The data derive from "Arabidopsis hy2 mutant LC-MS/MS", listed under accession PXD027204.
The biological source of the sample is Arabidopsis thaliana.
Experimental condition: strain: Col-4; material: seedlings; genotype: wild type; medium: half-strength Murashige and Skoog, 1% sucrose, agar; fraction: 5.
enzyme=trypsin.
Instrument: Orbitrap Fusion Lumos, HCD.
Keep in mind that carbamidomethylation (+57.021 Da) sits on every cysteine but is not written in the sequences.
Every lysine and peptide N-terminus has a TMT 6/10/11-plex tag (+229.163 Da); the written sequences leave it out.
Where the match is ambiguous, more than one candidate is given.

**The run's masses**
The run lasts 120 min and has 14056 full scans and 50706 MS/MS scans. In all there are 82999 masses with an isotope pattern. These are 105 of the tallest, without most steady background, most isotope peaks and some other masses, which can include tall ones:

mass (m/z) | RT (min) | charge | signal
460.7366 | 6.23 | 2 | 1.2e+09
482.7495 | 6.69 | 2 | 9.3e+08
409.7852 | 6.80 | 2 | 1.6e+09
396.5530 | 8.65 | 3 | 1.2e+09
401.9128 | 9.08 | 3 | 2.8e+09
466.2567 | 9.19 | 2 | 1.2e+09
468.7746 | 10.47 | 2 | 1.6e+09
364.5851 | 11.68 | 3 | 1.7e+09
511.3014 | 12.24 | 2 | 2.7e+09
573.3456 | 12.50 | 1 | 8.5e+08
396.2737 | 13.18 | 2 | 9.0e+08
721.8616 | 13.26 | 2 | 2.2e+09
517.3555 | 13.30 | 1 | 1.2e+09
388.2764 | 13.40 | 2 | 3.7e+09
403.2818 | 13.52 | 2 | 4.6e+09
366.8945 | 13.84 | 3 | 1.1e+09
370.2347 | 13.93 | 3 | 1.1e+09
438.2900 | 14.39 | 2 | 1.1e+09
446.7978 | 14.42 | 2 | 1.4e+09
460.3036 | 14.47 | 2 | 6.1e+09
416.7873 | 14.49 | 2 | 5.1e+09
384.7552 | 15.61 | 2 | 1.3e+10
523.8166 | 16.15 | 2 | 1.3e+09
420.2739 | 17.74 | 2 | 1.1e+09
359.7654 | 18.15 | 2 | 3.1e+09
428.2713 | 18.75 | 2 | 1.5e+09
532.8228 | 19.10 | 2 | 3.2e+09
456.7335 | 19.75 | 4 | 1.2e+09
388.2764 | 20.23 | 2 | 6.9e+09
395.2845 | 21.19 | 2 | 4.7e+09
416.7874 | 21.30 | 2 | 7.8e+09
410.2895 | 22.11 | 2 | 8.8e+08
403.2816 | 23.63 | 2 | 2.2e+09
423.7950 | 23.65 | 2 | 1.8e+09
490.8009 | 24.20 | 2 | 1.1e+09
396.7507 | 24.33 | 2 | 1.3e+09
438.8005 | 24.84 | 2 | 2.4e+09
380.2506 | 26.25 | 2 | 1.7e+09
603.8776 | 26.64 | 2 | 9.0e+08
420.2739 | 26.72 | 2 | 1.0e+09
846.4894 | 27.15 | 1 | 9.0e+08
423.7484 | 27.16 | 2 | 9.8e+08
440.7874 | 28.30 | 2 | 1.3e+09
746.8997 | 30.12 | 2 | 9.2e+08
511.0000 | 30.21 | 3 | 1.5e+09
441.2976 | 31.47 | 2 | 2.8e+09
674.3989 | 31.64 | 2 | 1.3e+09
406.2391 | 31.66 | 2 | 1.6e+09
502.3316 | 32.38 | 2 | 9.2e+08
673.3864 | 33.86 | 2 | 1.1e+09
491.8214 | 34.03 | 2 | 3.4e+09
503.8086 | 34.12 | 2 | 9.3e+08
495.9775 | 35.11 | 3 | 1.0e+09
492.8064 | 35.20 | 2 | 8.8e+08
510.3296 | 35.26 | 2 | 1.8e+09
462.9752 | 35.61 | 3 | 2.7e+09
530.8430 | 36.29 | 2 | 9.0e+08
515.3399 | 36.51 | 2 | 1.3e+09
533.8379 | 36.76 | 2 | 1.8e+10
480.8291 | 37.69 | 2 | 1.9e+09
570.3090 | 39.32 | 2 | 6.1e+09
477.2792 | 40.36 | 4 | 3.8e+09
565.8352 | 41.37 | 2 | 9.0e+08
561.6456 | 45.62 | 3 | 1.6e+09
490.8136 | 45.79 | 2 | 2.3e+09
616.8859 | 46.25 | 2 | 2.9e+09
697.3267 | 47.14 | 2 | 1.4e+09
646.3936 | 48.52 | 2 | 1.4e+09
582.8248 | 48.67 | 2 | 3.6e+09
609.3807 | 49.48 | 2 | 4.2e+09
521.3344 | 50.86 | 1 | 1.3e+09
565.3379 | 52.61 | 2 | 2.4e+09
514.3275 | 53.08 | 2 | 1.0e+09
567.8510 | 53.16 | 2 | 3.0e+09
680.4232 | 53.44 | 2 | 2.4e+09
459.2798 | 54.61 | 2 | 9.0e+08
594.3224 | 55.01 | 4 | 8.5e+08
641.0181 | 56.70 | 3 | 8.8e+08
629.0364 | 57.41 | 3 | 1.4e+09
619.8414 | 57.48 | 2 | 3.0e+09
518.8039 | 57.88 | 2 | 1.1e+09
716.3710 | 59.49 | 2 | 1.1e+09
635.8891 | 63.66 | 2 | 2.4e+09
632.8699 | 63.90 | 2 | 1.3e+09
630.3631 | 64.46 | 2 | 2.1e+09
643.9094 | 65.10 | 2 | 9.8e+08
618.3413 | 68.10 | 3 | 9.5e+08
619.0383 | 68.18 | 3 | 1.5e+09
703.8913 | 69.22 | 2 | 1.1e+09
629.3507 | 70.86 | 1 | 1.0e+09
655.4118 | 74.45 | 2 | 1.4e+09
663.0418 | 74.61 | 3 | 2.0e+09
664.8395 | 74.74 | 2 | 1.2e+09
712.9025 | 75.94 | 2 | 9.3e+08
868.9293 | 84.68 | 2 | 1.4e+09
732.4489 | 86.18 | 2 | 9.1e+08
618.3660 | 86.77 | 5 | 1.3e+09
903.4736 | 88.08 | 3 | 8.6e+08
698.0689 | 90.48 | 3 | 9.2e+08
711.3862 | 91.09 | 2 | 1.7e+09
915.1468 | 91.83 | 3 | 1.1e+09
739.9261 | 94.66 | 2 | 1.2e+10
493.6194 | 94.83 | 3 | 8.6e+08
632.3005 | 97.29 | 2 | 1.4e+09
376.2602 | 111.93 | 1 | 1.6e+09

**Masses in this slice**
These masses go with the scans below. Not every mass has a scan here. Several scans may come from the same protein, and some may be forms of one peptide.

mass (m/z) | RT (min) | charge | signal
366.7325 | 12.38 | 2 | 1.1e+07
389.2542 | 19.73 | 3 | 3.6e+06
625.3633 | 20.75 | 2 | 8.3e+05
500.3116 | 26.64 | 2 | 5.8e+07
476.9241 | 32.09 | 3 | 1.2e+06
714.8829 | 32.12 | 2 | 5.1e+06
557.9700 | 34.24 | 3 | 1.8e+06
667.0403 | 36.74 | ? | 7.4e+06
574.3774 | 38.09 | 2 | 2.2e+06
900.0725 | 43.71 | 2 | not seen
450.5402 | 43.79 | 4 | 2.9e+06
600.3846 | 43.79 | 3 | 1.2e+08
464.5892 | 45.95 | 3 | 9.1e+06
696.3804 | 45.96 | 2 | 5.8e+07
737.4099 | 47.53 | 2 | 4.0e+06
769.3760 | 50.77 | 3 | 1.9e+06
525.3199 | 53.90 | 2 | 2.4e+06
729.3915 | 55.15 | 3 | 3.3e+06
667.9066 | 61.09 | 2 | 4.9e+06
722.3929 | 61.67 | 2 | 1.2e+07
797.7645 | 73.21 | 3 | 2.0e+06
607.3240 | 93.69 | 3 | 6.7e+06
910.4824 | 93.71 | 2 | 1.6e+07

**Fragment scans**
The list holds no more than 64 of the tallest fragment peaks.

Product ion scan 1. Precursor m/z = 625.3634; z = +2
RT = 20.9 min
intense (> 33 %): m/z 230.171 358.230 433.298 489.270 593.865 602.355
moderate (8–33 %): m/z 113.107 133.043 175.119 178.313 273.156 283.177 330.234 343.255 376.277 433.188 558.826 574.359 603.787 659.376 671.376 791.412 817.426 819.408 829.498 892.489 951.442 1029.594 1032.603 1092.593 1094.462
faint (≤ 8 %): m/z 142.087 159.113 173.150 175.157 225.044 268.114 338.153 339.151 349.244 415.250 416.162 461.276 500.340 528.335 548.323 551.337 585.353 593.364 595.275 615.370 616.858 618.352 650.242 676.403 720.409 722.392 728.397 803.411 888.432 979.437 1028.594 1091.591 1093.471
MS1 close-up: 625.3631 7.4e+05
Proposed peptides: {"QGLSSN(deam)GK": 0.50, "QGISSN(deam)GK": 0.50}
Identified fragments (top candidate):
mz,ion
230.171,whole tag
330.234,a1+
358.230,b1+
376.277,y1+
415.250,b2+
433.298,y2+
500.340,a3+
528.335,b3+
548.323,y3+
615.370,b4+
722.392,y5+
817.426,b6+
892.489,y7+

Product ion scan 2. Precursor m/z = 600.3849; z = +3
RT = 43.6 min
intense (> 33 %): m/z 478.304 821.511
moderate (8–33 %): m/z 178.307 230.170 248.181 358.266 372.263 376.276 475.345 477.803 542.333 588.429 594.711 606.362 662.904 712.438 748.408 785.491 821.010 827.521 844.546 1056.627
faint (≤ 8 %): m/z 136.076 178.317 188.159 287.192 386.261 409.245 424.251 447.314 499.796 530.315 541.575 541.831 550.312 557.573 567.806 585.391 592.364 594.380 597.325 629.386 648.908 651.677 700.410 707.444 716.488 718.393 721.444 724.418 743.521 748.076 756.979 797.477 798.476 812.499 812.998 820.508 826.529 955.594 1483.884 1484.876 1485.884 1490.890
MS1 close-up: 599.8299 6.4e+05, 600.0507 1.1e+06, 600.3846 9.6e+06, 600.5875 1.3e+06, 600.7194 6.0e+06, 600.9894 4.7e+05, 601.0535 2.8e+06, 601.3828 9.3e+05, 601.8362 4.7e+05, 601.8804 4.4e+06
Proposed peptides: {"GVKPDQQLVK": 0.99}
Identified fragments:
mz,ion
230.170,whole tag
287.192,b1+
358.266,a2+
372.263,b3++
376.276,y1+
386.261,b2+
475.345,y2+
478.304,b5++
542.333,b6++
588.429,y3+
594.380,parent-H2O+++
594.711,parent-NH3+++
606.362,b7++
662.904,b8++
707.444,y8++
712.438,b9++
716.488,y4+
743.521,b3+
756.979,y9++
827.521,y5-NH3+
844.546,y5+
955.594,b5+
1056.627,y7+

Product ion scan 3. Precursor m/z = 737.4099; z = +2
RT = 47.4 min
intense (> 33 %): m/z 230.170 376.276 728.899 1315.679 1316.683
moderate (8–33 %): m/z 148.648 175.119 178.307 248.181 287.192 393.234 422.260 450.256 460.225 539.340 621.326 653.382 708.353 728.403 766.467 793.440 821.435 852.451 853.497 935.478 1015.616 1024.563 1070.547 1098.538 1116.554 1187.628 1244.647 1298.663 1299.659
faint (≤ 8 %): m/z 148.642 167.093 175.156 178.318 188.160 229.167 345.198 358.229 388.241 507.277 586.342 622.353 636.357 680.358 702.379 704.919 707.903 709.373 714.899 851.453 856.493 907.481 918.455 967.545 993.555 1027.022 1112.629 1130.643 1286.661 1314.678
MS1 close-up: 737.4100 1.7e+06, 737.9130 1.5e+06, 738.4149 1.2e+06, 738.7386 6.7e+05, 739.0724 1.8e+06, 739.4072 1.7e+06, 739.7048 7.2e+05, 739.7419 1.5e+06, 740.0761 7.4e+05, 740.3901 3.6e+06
Proposed peptides: {"GYGNSLNYK": 0.99}
Identified fragments:
mz,ion
230.170,whole tag
287.192,b1+
376.276,y1+
422.260,a2+
450.256,b2+
507.277,b3+
539.340,y2+
621.326,b4+
636.357,y3-NH3+
653.382,y3+
680.358,a5+
708.353,b5+
728.403,parent-H2O++
728.899,parent-NH3++
766.467,y4+
793.440,a6+
821.435,b6+
853.497,y5+
907.481,a7+
918.455,b7-NH3+
935.478,b7+
967.545,y6+
1024.563,y7+
1070.547,a8+
1098.538,b8+
1187.628,y8+

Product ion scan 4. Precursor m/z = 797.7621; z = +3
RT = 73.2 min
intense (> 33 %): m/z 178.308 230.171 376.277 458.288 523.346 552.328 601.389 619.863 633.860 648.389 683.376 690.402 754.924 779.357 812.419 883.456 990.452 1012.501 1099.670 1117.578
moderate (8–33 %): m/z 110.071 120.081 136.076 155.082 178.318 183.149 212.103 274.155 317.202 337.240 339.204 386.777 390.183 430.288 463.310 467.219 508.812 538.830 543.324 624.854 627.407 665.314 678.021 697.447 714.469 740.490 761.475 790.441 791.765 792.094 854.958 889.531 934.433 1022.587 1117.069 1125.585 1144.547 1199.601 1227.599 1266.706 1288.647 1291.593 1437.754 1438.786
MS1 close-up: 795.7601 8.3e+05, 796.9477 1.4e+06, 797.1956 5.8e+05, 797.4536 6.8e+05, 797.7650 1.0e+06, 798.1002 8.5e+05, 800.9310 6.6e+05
Proposed peptides: {"KNVDTSYLEAECFK": 0.90}
Identified fragments:
mz,ion
120.081,immonium F
136.076,immonium Y
230.171,whole tag
376.277,y1+
458.288,b4++
508.812,b5++
523.346,y2+
543.324,b6-H2O++
552.328,b6++
624.854,b7-H2O++
633.860,b7++
683.376,y3+
690.402,b8++
754.924,b9++
790.441,b10++
791.765,parent-H2O+++
792.094,parent-NH3+++
812.419,y4+
854.958,b11++
883.456,y5+
1012.501,y6+
1125.585,y7+
1266.706,b7+
1288.647,y8+

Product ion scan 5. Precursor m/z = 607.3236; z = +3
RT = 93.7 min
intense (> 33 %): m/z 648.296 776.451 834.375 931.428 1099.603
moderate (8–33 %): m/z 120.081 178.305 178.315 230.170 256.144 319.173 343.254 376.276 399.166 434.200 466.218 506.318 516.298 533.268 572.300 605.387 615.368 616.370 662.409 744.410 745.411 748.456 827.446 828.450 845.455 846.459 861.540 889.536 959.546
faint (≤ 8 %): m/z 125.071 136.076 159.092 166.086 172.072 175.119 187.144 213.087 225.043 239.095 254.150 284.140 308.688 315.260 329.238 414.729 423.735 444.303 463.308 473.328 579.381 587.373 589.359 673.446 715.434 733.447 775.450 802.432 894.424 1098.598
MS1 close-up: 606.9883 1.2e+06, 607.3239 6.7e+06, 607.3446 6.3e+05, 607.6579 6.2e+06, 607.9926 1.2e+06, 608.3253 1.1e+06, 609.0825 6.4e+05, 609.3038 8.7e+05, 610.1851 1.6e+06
Proposed peptides: {"IYVGNLPWDVDSGR": 0.99}
Identified fragments:
mz,ion
136.076,immonium Y
159.092,immonium W
172.072,internal GN
175.119,y1+
230.170,whole tag
256.144,internal PW-CO
284.140,internal PW
315.260,a1+
319.173,y3+
343.254,b1+
399.166,internal PWD
434.200,y4+
466.218,y8++
506.318,b2+
533.268,y5+
587.373,b3-H2O+
605.387,b3+
648.296,y6+
662.409,b4+
748.456,a5+
776.451,b5+
834.375,y7+
861.540,a6+
889.536,b6+
931.428,y8+

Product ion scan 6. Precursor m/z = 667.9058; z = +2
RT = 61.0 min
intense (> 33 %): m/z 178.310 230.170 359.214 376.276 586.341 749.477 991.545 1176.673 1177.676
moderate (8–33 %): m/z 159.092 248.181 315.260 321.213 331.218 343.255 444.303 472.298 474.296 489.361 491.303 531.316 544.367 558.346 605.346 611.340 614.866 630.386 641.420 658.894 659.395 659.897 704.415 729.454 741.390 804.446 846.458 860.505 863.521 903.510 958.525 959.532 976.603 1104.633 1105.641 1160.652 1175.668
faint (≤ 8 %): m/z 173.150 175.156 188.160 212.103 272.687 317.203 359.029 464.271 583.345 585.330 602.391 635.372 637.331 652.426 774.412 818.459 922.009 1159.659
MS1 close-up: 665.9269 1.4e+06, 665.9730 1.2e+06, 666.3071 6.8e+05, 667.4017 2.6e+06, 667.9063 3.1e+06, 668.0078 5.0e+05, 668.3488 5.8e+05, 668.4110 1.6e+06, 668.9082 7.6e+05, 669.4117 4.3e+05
Proposed peptides: {"ELNPYLK": 0.90}
Identified fragments:
mz,ion
230.170,whole tag
331.218,a1+
359.214,b1+
376.276,y1+
444.303,a2+
472.298,b2+
489.361,y2+
558.346,a3+
586.341,b3+
652.426,y3+
659.395,parent-NH3++
659.897,parent-NH3++ isotope
749.477,y4+
818.459,a5+
846.458,b5+
863.521,y5+
976.603,y6+
Probable second peptide in the scan: IMGVVNDK [z=2] - b2+ 474.296, y2+ 491.303, b3+ 531.316, y3+ 605.346, b4+ 630.386, y4+ 704.415, b5+ 729.454, y6+ 860.505, b7+ 958.525, y7+ 991.545

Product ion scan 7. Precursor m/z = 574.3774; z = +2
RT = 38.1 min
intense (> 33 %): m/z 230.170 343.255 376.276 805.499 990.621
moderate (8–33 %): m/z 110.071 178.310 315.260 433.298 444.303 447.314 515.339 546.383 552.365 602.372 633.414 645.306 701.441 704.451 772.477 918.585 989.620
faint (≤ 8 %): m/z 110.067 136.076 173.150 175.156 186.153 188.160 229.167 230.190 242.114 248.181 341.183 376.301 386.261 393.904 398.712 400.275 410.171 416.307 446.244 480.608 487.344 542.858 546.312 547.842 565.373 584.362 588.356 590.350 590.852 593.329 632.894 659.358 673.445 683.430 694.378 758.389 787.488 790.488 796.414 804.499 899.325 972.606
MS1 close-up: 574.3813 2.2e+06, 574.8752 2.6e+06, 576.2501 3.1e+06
Proposed peptides: {"ITASVAK": 0.99}
Identified fragments:
mz,ion
230.170,whole tag
315.260,a1+
343.255,b1+
376.276,y1+
416.307,a2+
444.303,b2+
447.314,y2+
487.344,a3+
515.339,b3+
546.383,y3+
565.373,parent-H2O++
584.362,b4-H2O+
602.372,b4+
633.414,y4+
673.445,a5+
683.430,b5-H2O+
701.441,b5+
704.451,y5+
772.477,b6+
787.488,y6-H2O+
805.499,y6+

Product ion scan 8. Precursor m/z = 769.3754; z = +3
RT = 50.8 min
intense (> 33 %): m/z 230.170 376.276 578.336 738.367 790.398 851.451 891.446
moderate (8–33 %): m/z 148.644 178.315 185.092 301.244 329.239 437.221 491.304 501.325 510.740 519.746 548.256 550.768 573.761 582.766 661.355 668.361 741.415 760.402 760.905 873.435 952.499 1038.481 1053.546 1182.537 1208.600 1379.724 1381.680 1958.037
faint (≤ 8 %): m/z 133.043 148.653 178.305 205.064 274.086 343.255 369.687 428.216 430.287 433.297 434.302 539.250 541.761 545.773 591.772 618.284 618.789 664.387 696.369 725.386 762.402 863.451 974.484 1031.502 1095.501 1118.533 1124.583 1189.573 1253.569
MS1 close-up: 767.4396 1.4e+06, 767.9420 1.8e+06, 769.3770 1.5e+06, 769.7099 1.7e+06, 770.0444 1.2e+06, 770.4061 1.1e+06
Proposed peptides: {"LSACETM(ox)GSATTICSDK": 0.99}
Identified fragments:
mz,ion
133.043,immonium C(cam)
205.064,internal M(ox)G
230.170,whole tag
343.255,b1+
369.687,y4++
376.276,y1+
430.287,b2+
491.304,y2+
501.325,b3+
578.336,y3+
661.355,b4+
738.367,y4+
762.402,a5+
790.398,b5+
851.451,y5+
863.451,a6+
873.435,b6-H2O+
891.446,b6+
952.499,y6+
974.484,b7-CH4SO+
1031.502,b8-CH4SO+
1038.481,b7+
1053.546,y7+
1095.501,b8+
1118.533,b9-CH4SO+
1124.583,y8+
1182.537,b9+
1189.573,b10-CH4SO+
1253.569,b10+

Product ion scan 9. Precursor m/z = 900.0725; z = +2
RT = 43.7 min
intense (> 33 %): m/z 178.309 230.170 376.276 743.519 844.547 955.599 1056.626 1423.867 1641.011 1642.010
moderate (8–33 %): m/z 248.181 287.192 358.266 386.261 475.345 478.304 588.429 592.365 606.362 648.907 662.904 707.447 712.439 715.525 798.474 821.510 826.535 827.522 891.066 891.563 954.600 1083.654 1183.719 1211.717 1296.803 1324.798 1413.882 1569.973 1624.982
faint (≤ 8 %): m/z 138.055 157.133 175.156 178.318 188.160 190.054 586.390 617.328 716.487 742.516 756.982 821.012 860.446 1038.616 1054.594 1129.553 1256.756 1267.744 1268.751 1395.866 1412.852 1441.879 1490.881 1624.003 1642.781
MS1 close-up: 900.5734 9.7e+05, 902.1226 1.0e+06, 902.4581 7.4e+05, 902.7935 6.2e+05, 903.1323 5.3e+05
Same neutral mass as scan 2, in a different charge state and at about the same time. The peaks in common include that scan's y1+, y2+, y3+, y4+, y5+, y7+, y8++ and y9++.
Proposed peptides: {"GVKPDQQLVK": 0.99}
Identified fragments:
mz,ion
230.170,whole tag
287.192,b1+
358.266,a2+
376.276,y1+
386.261,b2+
475.345,y2+
478.304,b5++
588.429,y3+
606.362,b7++
662.904,b8++
707.447,y8++
712.439,b9++
715.525,a3+
716.487,y4+
743.519,b3+
756.982,y9++
827.522,y5-NH3+
844.547,y5+
891.066,parent-H2O++
891.563,parent-NH3++
955.599,b5+
1038.616,y7-H2O+
1056.626,y7+
1083.654,b6+
1183.719,a7+
1211.717,b7+
1296.803,a8+
1324.798,b8+
1395.866,y8-H2O+
1413.882,y8+
1423.867,b9+

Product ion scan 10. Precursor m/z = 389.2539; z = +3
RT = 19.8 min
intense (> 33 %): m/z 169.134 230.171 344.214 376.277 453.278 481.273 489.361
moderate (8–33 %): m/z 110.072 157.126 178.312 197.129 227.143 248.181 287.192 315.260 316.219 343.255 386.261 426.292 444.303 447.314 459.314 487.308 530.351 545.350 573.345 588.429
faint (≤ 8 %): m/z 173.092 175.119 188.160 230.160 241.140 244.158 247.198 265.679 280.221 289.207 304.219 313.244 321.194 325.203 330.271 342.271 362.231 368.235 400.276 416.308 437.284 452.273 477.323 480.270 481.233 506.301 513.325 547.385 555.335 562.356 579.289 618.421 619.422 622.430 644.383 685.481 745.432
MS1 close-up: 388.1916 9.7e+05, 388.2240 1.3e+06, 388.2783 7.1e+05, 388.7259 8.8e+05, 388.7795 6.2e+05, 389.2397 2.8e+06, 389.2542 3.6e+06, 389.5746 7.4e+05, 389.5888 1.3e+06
Proposed peptides: {"GGHPVLK": 0.99}
Identified fragments:
mz,ion
110.072,immonium H
230.171,whole tag
241.140,b3++
287.192,b1+
316.219,a2+
344.214,b2+
376.277,y1+
453.278,a3+
481.273,b3+
489.361,y2+
588.429,y3+
685.481,y4+

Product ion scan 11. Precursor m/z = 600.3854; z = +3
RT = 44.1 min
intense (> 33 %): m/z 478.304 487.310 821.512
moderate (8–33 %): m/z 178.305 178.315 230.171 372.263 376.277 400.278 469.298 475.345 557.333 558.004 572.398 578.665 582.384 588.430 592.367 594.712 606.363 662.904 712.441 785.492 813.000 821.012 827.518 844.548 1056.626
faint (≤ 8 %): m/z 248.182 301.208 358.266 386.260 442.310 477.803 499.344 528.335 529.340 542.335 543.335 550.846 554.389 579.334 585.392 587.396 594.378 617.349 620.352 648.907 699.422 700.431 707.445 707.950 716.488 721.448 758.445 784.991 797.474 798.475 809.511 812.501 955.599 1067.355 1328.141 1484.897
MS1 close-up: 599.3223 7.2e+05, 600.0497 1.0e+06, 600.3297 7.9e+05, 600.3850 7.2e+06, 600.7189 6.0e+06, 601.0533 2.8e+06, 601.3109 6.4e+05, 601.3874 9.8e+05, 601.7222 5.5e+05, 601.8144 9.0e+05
Same precursor as scan 2. Shared peaks include that scan's b9++, y1+, y2+, y3+, y4+, y5+, y7+ and y8++.
Proposed peptides: {"GVKPDQQLVK": 0.99}
Identified fragments:
mz,ion
230.171,whole tag
358.266,a2+
372.263,b3++
376.277,y1+
386.260,b2+
469.298,b5-H2O++
475.345,y2+
478.304,b5++
542.335,b6++
554.389,internal VKP
588.430,y3+
594.378,parent-H2O+++
594.712,parent-NH3+++
606.363,b7++
662.904,b8++
707.445,y8++
707.950,y8++ isotope
712.441,b9++
716.488,y4+
827.518,y5-NH3+
844.548,y5+
955.599,b5+
1056.626,y7+

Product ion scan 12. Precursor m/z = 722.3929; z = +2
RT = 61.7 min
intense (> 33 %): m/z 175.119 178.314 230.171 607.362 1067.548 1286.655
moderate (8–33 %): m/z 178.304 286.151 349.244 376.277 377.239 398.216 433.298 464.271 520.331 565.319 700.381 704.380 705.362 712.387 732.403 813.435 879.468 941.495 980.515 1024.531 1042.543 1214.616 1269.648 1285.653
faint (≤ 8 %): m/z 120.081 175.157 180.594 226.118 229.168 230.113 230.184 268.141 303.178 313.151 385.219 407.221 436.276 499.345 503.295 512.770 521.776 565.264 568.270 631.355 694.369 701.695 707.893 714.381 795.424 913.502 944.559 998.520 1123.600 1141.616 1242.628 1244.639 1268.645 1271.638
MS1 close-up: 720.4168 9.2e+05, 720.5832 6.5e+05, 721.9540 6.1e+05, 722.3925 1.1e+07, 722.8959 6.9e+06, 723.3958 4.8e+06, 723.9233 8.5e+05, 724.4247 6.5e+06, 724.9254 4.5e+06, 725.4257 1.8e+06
Proposed peptides: {"FSTFTQTVQR": 0.99}
Identified fragments:
mz,ion
120.081,immonium F
175.119,y1+
230.171,whole tag
286.151,y2-NH3+
303.178,y2+
349.244,a1+
377.239,b1+
385.219,y3-NH3+
436.276,a2+
464.271,b2+
503.295,y4+
565.319,b3+
631.355,y5+
712.387,b4+
732.403,y6+
795.424,b5-H2O+
813.435,b5+
879.468,y7+
913.502,a6+
941.495,b6+
980.515,y8+
1024.531,b7-H2O+
1042.543,b7+
1067.548,y9+
1123.600,b8-H2O+
1141.616,b8+

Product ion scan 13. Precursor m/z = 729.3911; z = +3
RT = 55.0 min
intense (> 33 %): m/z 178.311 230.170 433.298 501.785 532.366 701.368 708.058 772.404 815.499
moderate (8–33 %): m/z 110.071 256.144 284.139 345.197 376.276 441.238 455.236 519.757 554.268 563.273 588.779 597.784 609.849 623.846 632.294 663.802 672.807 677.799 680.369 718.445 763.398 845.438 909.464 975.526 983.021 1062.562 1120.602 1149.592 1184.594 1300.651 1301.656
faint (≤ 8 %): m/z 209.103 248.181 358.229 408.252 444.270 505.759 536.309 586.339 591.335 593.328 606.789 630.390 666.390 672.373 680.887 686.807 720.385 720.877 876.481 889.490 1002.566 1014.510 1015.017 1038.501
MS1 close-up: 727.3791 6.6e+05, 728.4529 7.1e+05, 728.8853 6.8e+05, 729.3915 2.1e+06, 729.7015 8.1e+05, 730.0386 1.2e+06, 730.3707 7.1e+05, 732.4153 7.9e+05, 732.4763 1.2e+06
Proposed peptides: {"DANKDPFLM(ox)SGCK": 0.99}
Identified fragments:
mz,ion
230.170,whole tag
345.197,b1+
376.276,y1+
444.270,b4++
501.785,b5++
536.309,y2+
593.328,y3+
623.846,b7++
680.369,y4+
708.058,parent-CH4SO+++
763.398,y5-CH4SO+
876.481,y6-CH4SO+
1002.566,b5+
1120.602,y8-CH4SO+
1184.594,y8+
Probable second peptide in the scan: QLDDAHESSCPWVGK [z=3] - y2+ 433.298, y3+ 532.366, b3+ 586.339, b4+ 701.368, y4+ 718.445, b5+ 772.404, y5+ 815.499, b6+ 909.464, y6+ 975.526, b7+ 1038.501, y7+ 1062.562, y8+ 1149.592

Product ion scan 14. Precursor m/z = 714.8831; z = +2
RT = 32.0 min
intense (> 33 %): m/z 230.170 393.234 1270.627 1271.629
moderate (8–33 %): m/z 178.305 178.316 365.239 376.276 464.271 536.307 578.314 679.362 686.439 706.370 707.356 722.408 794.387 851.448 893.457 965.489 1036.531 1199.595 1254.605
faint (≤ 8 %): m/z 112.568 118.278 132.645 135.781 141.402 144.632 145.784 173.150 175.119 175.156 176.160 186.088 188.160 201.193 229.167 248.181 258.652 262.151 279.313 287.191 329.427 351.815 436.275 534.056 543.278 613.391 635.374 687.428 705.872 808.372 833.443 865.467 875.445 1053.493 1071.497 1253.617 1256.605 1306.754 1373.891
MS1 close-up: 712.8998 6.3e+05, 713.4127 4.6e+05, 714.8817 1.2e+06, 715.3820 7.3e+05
Proposed peptides: {"YANESVCK": 0.99}
Identified fragments:
mz,ion
186.088,internal AN
230.170,whole tag
365.239,a1+
376.276,y1+
393.234,b1+
436.275,a2+
464.271,b2+
536.307,y2+
578.314,b3+
635.374,y3+
679.362,a4+
705.872,parent-H2O++
706.370,parent-NH3++
707.356,b4+
722.408,y4+
794.387,b5+
833.443,y5-H2O+
851.448,y5+
865.467,a6+
875.445,b6-H2O+
893.457,b6+
965.489,y6+
1036.531,y7+
1053.493,b7+

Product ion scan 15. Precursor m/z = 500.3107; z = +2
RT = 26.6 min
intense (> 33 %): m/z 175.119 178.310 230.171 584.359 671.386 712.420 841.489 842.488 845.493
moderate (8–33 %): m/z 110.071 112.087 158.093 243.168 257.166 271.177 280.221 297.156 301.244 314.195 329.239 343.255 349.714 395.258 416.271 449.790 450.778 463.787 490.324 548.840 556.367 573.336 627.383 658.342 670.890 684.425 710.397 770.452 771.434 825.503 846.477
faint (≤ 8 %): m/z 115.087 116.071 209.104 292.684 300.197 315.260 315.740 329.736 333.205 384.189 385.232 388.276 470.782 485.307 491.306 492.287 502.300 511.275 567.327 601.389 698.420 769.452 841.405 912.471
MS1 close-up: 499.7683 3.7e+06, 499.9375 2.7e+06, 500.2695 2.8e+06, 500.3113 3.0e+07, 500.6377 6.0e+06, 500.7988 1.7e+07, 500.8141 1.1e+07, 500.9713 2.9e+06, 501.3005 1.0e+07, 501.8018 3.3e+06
Proposed peptides: {"VSPAQIR": 0.95}
Identified fragments:
mz,ion
112.087,immonium R-NH3
158.093,y1-NH3+
175.119,y1+
230.171,whole tag
271.177,y2-NH3+
297.156,internal PAQ
301.244,a1+
329.239,b1+
384.189,internal SPAQ
388.276,a2+
416.271,b2+
491.306,parent-H2O++
556.367,a4+
567.327,y5-NH3+
584.359,b4+
671.386,y6+
684.425,a5+
712.420,b5+
825.503,b6+
Probable second peptide in the scan: LFHAAGR [z=2] - b2+ 490.324, y5+ 511.275, b3+ 627.383, y6+ 658.342, b4+ 698.420, b5+ 769.452

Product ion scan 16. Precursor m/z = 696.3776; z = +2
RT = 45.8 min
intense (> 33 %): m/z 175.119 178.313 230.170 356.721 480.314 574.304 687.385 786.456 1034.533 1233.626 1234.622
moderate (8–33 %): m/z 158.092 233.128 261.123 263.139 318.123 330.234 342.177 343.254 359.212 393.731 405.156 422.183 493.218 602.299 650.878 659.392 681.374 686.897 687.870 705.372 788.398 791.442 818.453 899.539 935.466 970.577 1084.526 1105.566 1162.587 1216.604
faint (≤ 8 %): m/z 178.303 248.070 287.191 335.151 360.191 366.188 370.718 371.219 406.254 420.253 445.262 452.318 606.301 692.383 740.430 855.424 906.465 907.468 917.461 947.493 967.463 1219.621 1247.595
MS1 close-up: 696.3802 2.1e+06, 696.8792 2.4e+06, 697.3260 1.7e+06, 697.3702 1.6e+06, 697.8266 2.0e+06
Proposed peptides: {"GASEIVLASCR": 0.99}
Identified fragments:
mz,ion
158.092,y1-NH3+
175.119,y1+
230.170,whole tag
287.191,b1+
318.123,y2-NH3+
330.234,a2+
335.151,y2+
405.156,y3-NH3+
422.183,y3+
445.262,b3+
493.218,y4+
574.304,b4+
606.301,y5+
659.392,a5+
687.385,b5+
687.870,parent-NH3++
705.372,y6+
786.456,b6+
818.453,y7+
899.539,b7+
947.493,y8+
970.577,b8+
1034.533,y9+
1105.566,y10+
Probable second peptide in the scan: EQDVSFVPSR [z=2] - b3+ 602.299, b5+ 788.398, y7+ 791.442, y8+ 906.465, b6+ 935.466

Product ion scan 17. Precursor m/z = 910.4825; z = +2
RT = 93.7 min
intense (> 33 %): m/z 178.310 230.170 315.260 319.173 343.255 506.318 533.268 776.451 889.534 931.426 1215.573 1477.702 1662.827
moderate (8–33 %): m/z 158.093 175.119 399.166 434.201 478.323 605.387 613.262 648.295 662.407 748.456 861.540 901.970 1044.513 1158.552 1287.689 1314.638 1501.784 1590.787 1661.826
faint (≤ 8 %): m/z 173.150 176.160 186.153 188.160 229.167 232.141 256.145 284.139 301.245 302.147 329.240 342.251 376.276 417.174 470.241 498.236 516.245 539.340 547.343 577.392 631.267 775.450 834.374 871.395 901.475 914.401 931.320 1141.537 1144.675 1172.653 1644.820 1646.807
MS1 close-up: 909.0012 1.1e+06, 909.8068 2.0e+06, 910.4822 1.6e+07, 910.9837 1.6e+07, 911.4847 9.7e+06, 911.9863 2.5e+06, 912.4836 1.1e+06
The same neutral mass as scan 5, in a different charge state and at about the same time. The peaks in common include that scan's b6+, y1+, y3+, y4+, y5+, y6+, y7+ and y8+.
Proposed peptides: {"IYVGNLPWDVDSGR": 0.99}
Identified fragments:
mz,ion
158.093,y1-NH3+
175.119,y1+
230.170,whole tag
232.141,y2+
256.145,internal PW-CO
284.139,internal PW
302.147,y3-NH3+
315.260,a1+
319.173,y3+
343.255,b1+
399.166,internal PWD
417.174,y4-NH3+
434.201,y4+
478.323,a2+
498.236,internal PWDV
506.318,b2+
516.245,y5-NH3+
533.268,y5+
577.392,a3+
605.387,b3+
613.262,internal PWDVD
631.267,y6-NH3+
648.295,y6+
662.407,b4+
748.456,a5+
776.451,b5+
834.374,y7+
861.540,a6+
889.534,b6+
901.475,parent-H2O++
901.970,parent-NH3++
914.401,y8-NH3+
931.426,y8+
1044.513,y9+
1141.537,y10-NH3+
1158.552,y10+
1215.573,y11+
1287.689,b9+
1314.638,y12+
1477.702,y13+
1501.784,b11+

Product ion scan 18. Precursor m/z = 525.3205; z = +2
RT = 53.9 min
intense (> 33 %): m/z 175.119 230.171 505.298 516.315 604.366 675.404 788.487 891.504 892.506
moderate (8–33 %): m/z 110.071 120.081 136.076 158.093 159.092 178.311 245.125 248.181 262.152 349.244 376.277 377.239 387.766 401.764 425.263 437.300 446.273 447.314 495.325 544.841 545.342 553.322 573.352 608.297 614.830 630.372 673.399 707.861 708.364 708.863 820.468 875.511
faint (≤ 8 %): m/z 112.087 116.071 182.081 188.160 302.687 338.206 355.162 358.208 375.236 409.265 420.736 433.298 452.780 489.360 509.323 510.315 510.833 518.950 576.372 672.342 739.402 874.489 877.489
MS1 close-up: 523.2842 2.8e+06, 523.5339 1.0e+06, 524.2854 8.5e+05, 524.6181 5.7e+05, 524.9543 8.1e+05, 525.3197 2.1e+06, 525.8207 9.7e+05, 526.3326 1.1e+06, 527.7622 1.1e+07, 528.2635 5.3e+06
Proposed peptides: {"FQVALSR": 0.85, "FQVAISR": 0.15}
Identified fragments (top candidate):
mz,ion
112.087,immonium R-NH3
120.081,immonium F
158.093,y1-NH3+
175.119,y1+
230.171,whole tag
245.125,y2-NH3+
262.152,y2+
349.244,a1+
358.208,y3-NH3+
375.236,y3+
377.239,b1+
446.273,y4+
505.298,b2+
516.315,parent-H2O++
545.342,y5+
576.372,a3+
604.366,b3+
673.399,y6+
675.404,b4+
788.487,b5+

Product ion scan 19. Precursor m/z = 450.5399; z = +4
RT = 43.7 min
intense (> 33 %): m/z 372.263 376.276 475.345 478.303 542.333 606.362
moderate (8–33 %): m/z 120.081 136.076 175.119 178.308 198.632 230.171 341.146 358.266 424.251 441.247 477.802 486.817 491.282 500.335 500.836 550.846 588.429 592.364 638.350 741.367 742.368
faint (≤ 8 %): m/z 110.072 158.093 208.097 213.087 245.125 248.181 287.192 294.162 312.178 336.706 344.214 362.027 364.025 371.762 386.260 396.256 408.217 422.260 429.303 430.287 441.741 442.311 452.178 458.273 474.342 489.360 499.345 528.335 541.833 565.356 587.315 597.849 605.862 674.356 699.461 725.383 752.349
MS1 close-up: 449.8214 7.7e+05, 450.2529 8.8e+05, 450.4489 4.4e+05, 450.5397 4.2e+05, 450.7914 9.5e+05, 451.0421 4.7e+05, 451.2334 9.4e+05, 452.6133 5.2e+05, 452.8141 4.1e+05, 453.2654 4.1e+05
The same neutral mass as scan 9, in a different charge state and at about the same time. Shared peaks include scan 9's b1+, b2+, b5++, b7++, y1+, y2+ and y3+.
Proposed peptides: {"GVKPDQQLVK": 0.99}
Identified fragments:
mz,ion
213.087,internal PD
230.171,whole tag
287.192,b1+
341.146,internal PDQ
358.266,a2+
372.263,b3++
376.276,y1+
386.260,b2+
475.345,y2+
478.303,b5++
542.333,b6++
588.429,y3+
597.849,b7-NH3++
606.362,b7++
699.461,y4-NH3+

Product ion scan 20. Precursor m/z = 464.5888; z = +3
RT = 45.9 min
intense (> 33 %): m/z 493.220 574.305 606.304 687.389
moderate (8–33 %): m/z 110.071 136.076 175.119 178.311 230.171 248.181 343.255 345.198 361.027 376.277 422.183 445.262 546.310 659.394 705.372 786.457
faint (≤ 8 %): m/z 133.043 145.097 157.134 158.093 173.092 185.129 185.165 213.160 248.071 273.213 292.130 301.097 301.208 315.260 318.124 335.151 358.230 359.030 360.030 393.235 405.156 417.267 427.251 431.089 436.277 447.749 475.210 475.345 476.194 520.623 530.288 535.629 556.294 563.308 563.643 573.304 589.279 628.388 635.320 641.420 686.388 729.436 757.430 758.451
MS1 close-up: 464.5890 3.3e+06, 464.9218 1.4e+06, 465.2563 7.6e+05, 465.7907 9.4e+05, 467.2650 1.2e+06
The same neutral mass as scan 16, in a different charge state and at about the same time. Shared peaks include scan 16's b5+, b6+, y1+, y2+, y3+, y4+, y5+ and y6+.
Proposed peptides: {"GASEIVLASCR": 0.99}
Identified fragments:
mz,ion
133.043,immonium C(cam)
157.134,internal LA-CO
158.093,y1-NH3+
175.119,y1+
185.129,internal LA
185.165,internal IV-CO
213.160,internal IV
230.171,whole tag
248.071,internal SC
318.124,y2-NH3+
335.151,y2+
358.230,b2+
405.156,y3-NH3+
417.267,a3+
422.183,y3+
427.251,b3-H2O+
445.262,b3+
475.210,y4-H2O+
476.194,y4-NH3+
493.220,y4+
546.310,a4+
556.294,b4-H2O+
574.305,b4+
589.279,y5-NH3+
606.304,y5+
659.394,a5+
687.389,b5+
705.372,y6+
786.457,b6+

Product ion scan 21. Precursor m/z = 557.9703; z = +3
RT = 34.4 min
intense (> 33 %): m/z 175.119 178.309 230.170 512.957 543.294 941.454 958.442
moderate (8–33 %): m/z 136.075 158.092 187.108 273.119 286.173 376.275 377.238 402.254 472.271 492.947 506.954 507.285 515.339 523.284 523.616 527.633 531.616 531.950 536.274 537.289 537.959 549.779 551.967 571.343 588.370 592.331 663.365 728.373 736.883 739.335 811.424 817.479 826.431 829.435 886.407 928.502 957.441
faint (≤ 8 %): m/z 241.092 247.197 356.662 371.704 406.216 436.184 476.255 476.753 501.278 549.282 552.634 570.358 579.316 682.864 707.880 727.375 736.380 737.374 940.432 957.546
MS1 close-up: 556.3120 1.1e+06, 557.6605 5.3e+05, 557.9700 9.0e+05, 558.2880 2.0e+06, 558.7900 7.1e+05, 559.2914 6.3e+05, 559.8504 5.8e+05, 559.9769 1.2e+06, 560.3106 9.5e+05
Proposed peptides: not identified
Several fragments fit a peptide of similar m/z: FNTAYDR [z=2] - y1+ 175.119, b3+ 592.331, b4+ 663.365, y6+ 739.335, b5+ 826.431, b6+ 941.454

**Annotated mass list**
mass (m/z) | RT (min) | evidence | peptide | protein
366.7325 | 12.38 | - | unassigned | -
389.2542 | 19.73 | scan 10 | GGHPVLK | hypothetical protein (A0A7G2F4B1)
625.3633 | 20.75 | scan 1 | QGLSSN(deam)GK (I or L uncertain) | NDB2
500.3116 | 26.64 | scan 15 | VSPAQIR | signal-recognition-particle GTPase (A0A7G2F4W1)
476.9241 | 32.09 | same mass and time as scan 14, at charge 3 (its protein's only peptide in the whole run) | YANESVCK | RABD1 (rests on one peptide)
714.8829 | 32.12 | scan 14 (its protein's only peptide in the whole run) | YANESVCK | RABD1 (rests on one peptide)
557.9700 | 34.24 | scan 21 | unassigned | -
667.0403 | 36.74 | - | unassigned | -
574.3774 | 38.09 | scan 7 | ITASVAK | Multiple inositol polyphosphate phosphatase 1 (A0A7G2DS08)
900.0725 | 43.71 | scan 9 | GVKPDQQLVK | signal-recognition-particle GTPase (A0A7G2F4W1)
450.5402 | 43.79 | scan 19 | GVKPDQQLVK | signal-recognition-particle GTPase (A0A7G2F4W1)
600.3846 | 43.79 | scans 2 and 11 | GVKPDQQLVK | signal-recognition-particle GTPase (A0A7G2F4W1)
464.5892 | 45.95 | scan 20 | GASEIVLASCR | ACA8
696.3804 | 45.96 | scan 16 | GASEIVLASCR | ACA8
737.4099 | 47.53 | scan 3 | GYGNSLNYK | Multiple inositol polyphosphate phosphatase 1 (A0A7G2DS08)
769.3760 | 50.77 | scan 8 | LSACETM(ox)GSATTICSDK | ACA8 (or a close relative)
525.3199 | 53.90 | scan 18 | FQVALSR | hypothetical protein (A0A7G2F4B1)
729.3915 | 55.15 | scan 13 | DANKDPFLM(ox)SGCK | ACA8
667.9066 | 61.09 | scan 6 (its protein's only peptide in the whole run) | ELNPYLK | F14G9.10 (rests on one peptide)
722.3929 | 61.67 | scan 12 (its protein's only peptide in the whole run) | FSTFTQTVQR | ChiC (rests on one peptide)
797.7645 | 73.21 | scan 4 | KNVDTSYLEAECFK | NDB2
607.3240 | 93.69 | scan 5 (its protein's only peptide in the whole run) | IYVGNLPWDVDSGR | CP31B (rests on one peptide)
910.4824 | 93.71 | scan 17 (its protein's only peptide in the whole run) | IYVGNLPWDVDSGR | CP31B (rests on one peptide)

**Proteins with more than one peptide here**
- Scans 1 and 4: 2 peptides of External alternative NAD(P)H-ubiquinone oxidoreductase B2, mitochondrial (NDB2, Q94BV7). These scans cover residues 122-135 and 149-156 of its 582 residues.
- Scans 2, 9, 11, 15 and 19: 2 peptides of signal-recognition-particle GTPase (AT9943_LOCUS18264, A0A7G2F4W1). These scans cover residues 179-188 and 467-473 of its 580 residues.
- Scans 3 and 7: 2 peptides of Multiple inositol polyphosphate phosphatase 1 (AT9943_LOCUS815, A0A7G2DS08). These scans cover residues 235-241 and 297-305 of its 487 residues.
- Scans 8, 13, 16 and 20: 3 peptides of Calcium-transporting ATPase 8, plasma membrane-type (ACA8, Q9LF79). These scans cover residues 317-329, 467-483 and 599-609 of its 1074 residues. 1 of the peptides could also come from a close relative.
- Scans 10 and 18: 2 peptides of hypothetical protein (AT9943_LOCUS18035, A0A7G2F4B1). These scans cover residues 188-194 and 1057-1063 of its 1668 residues.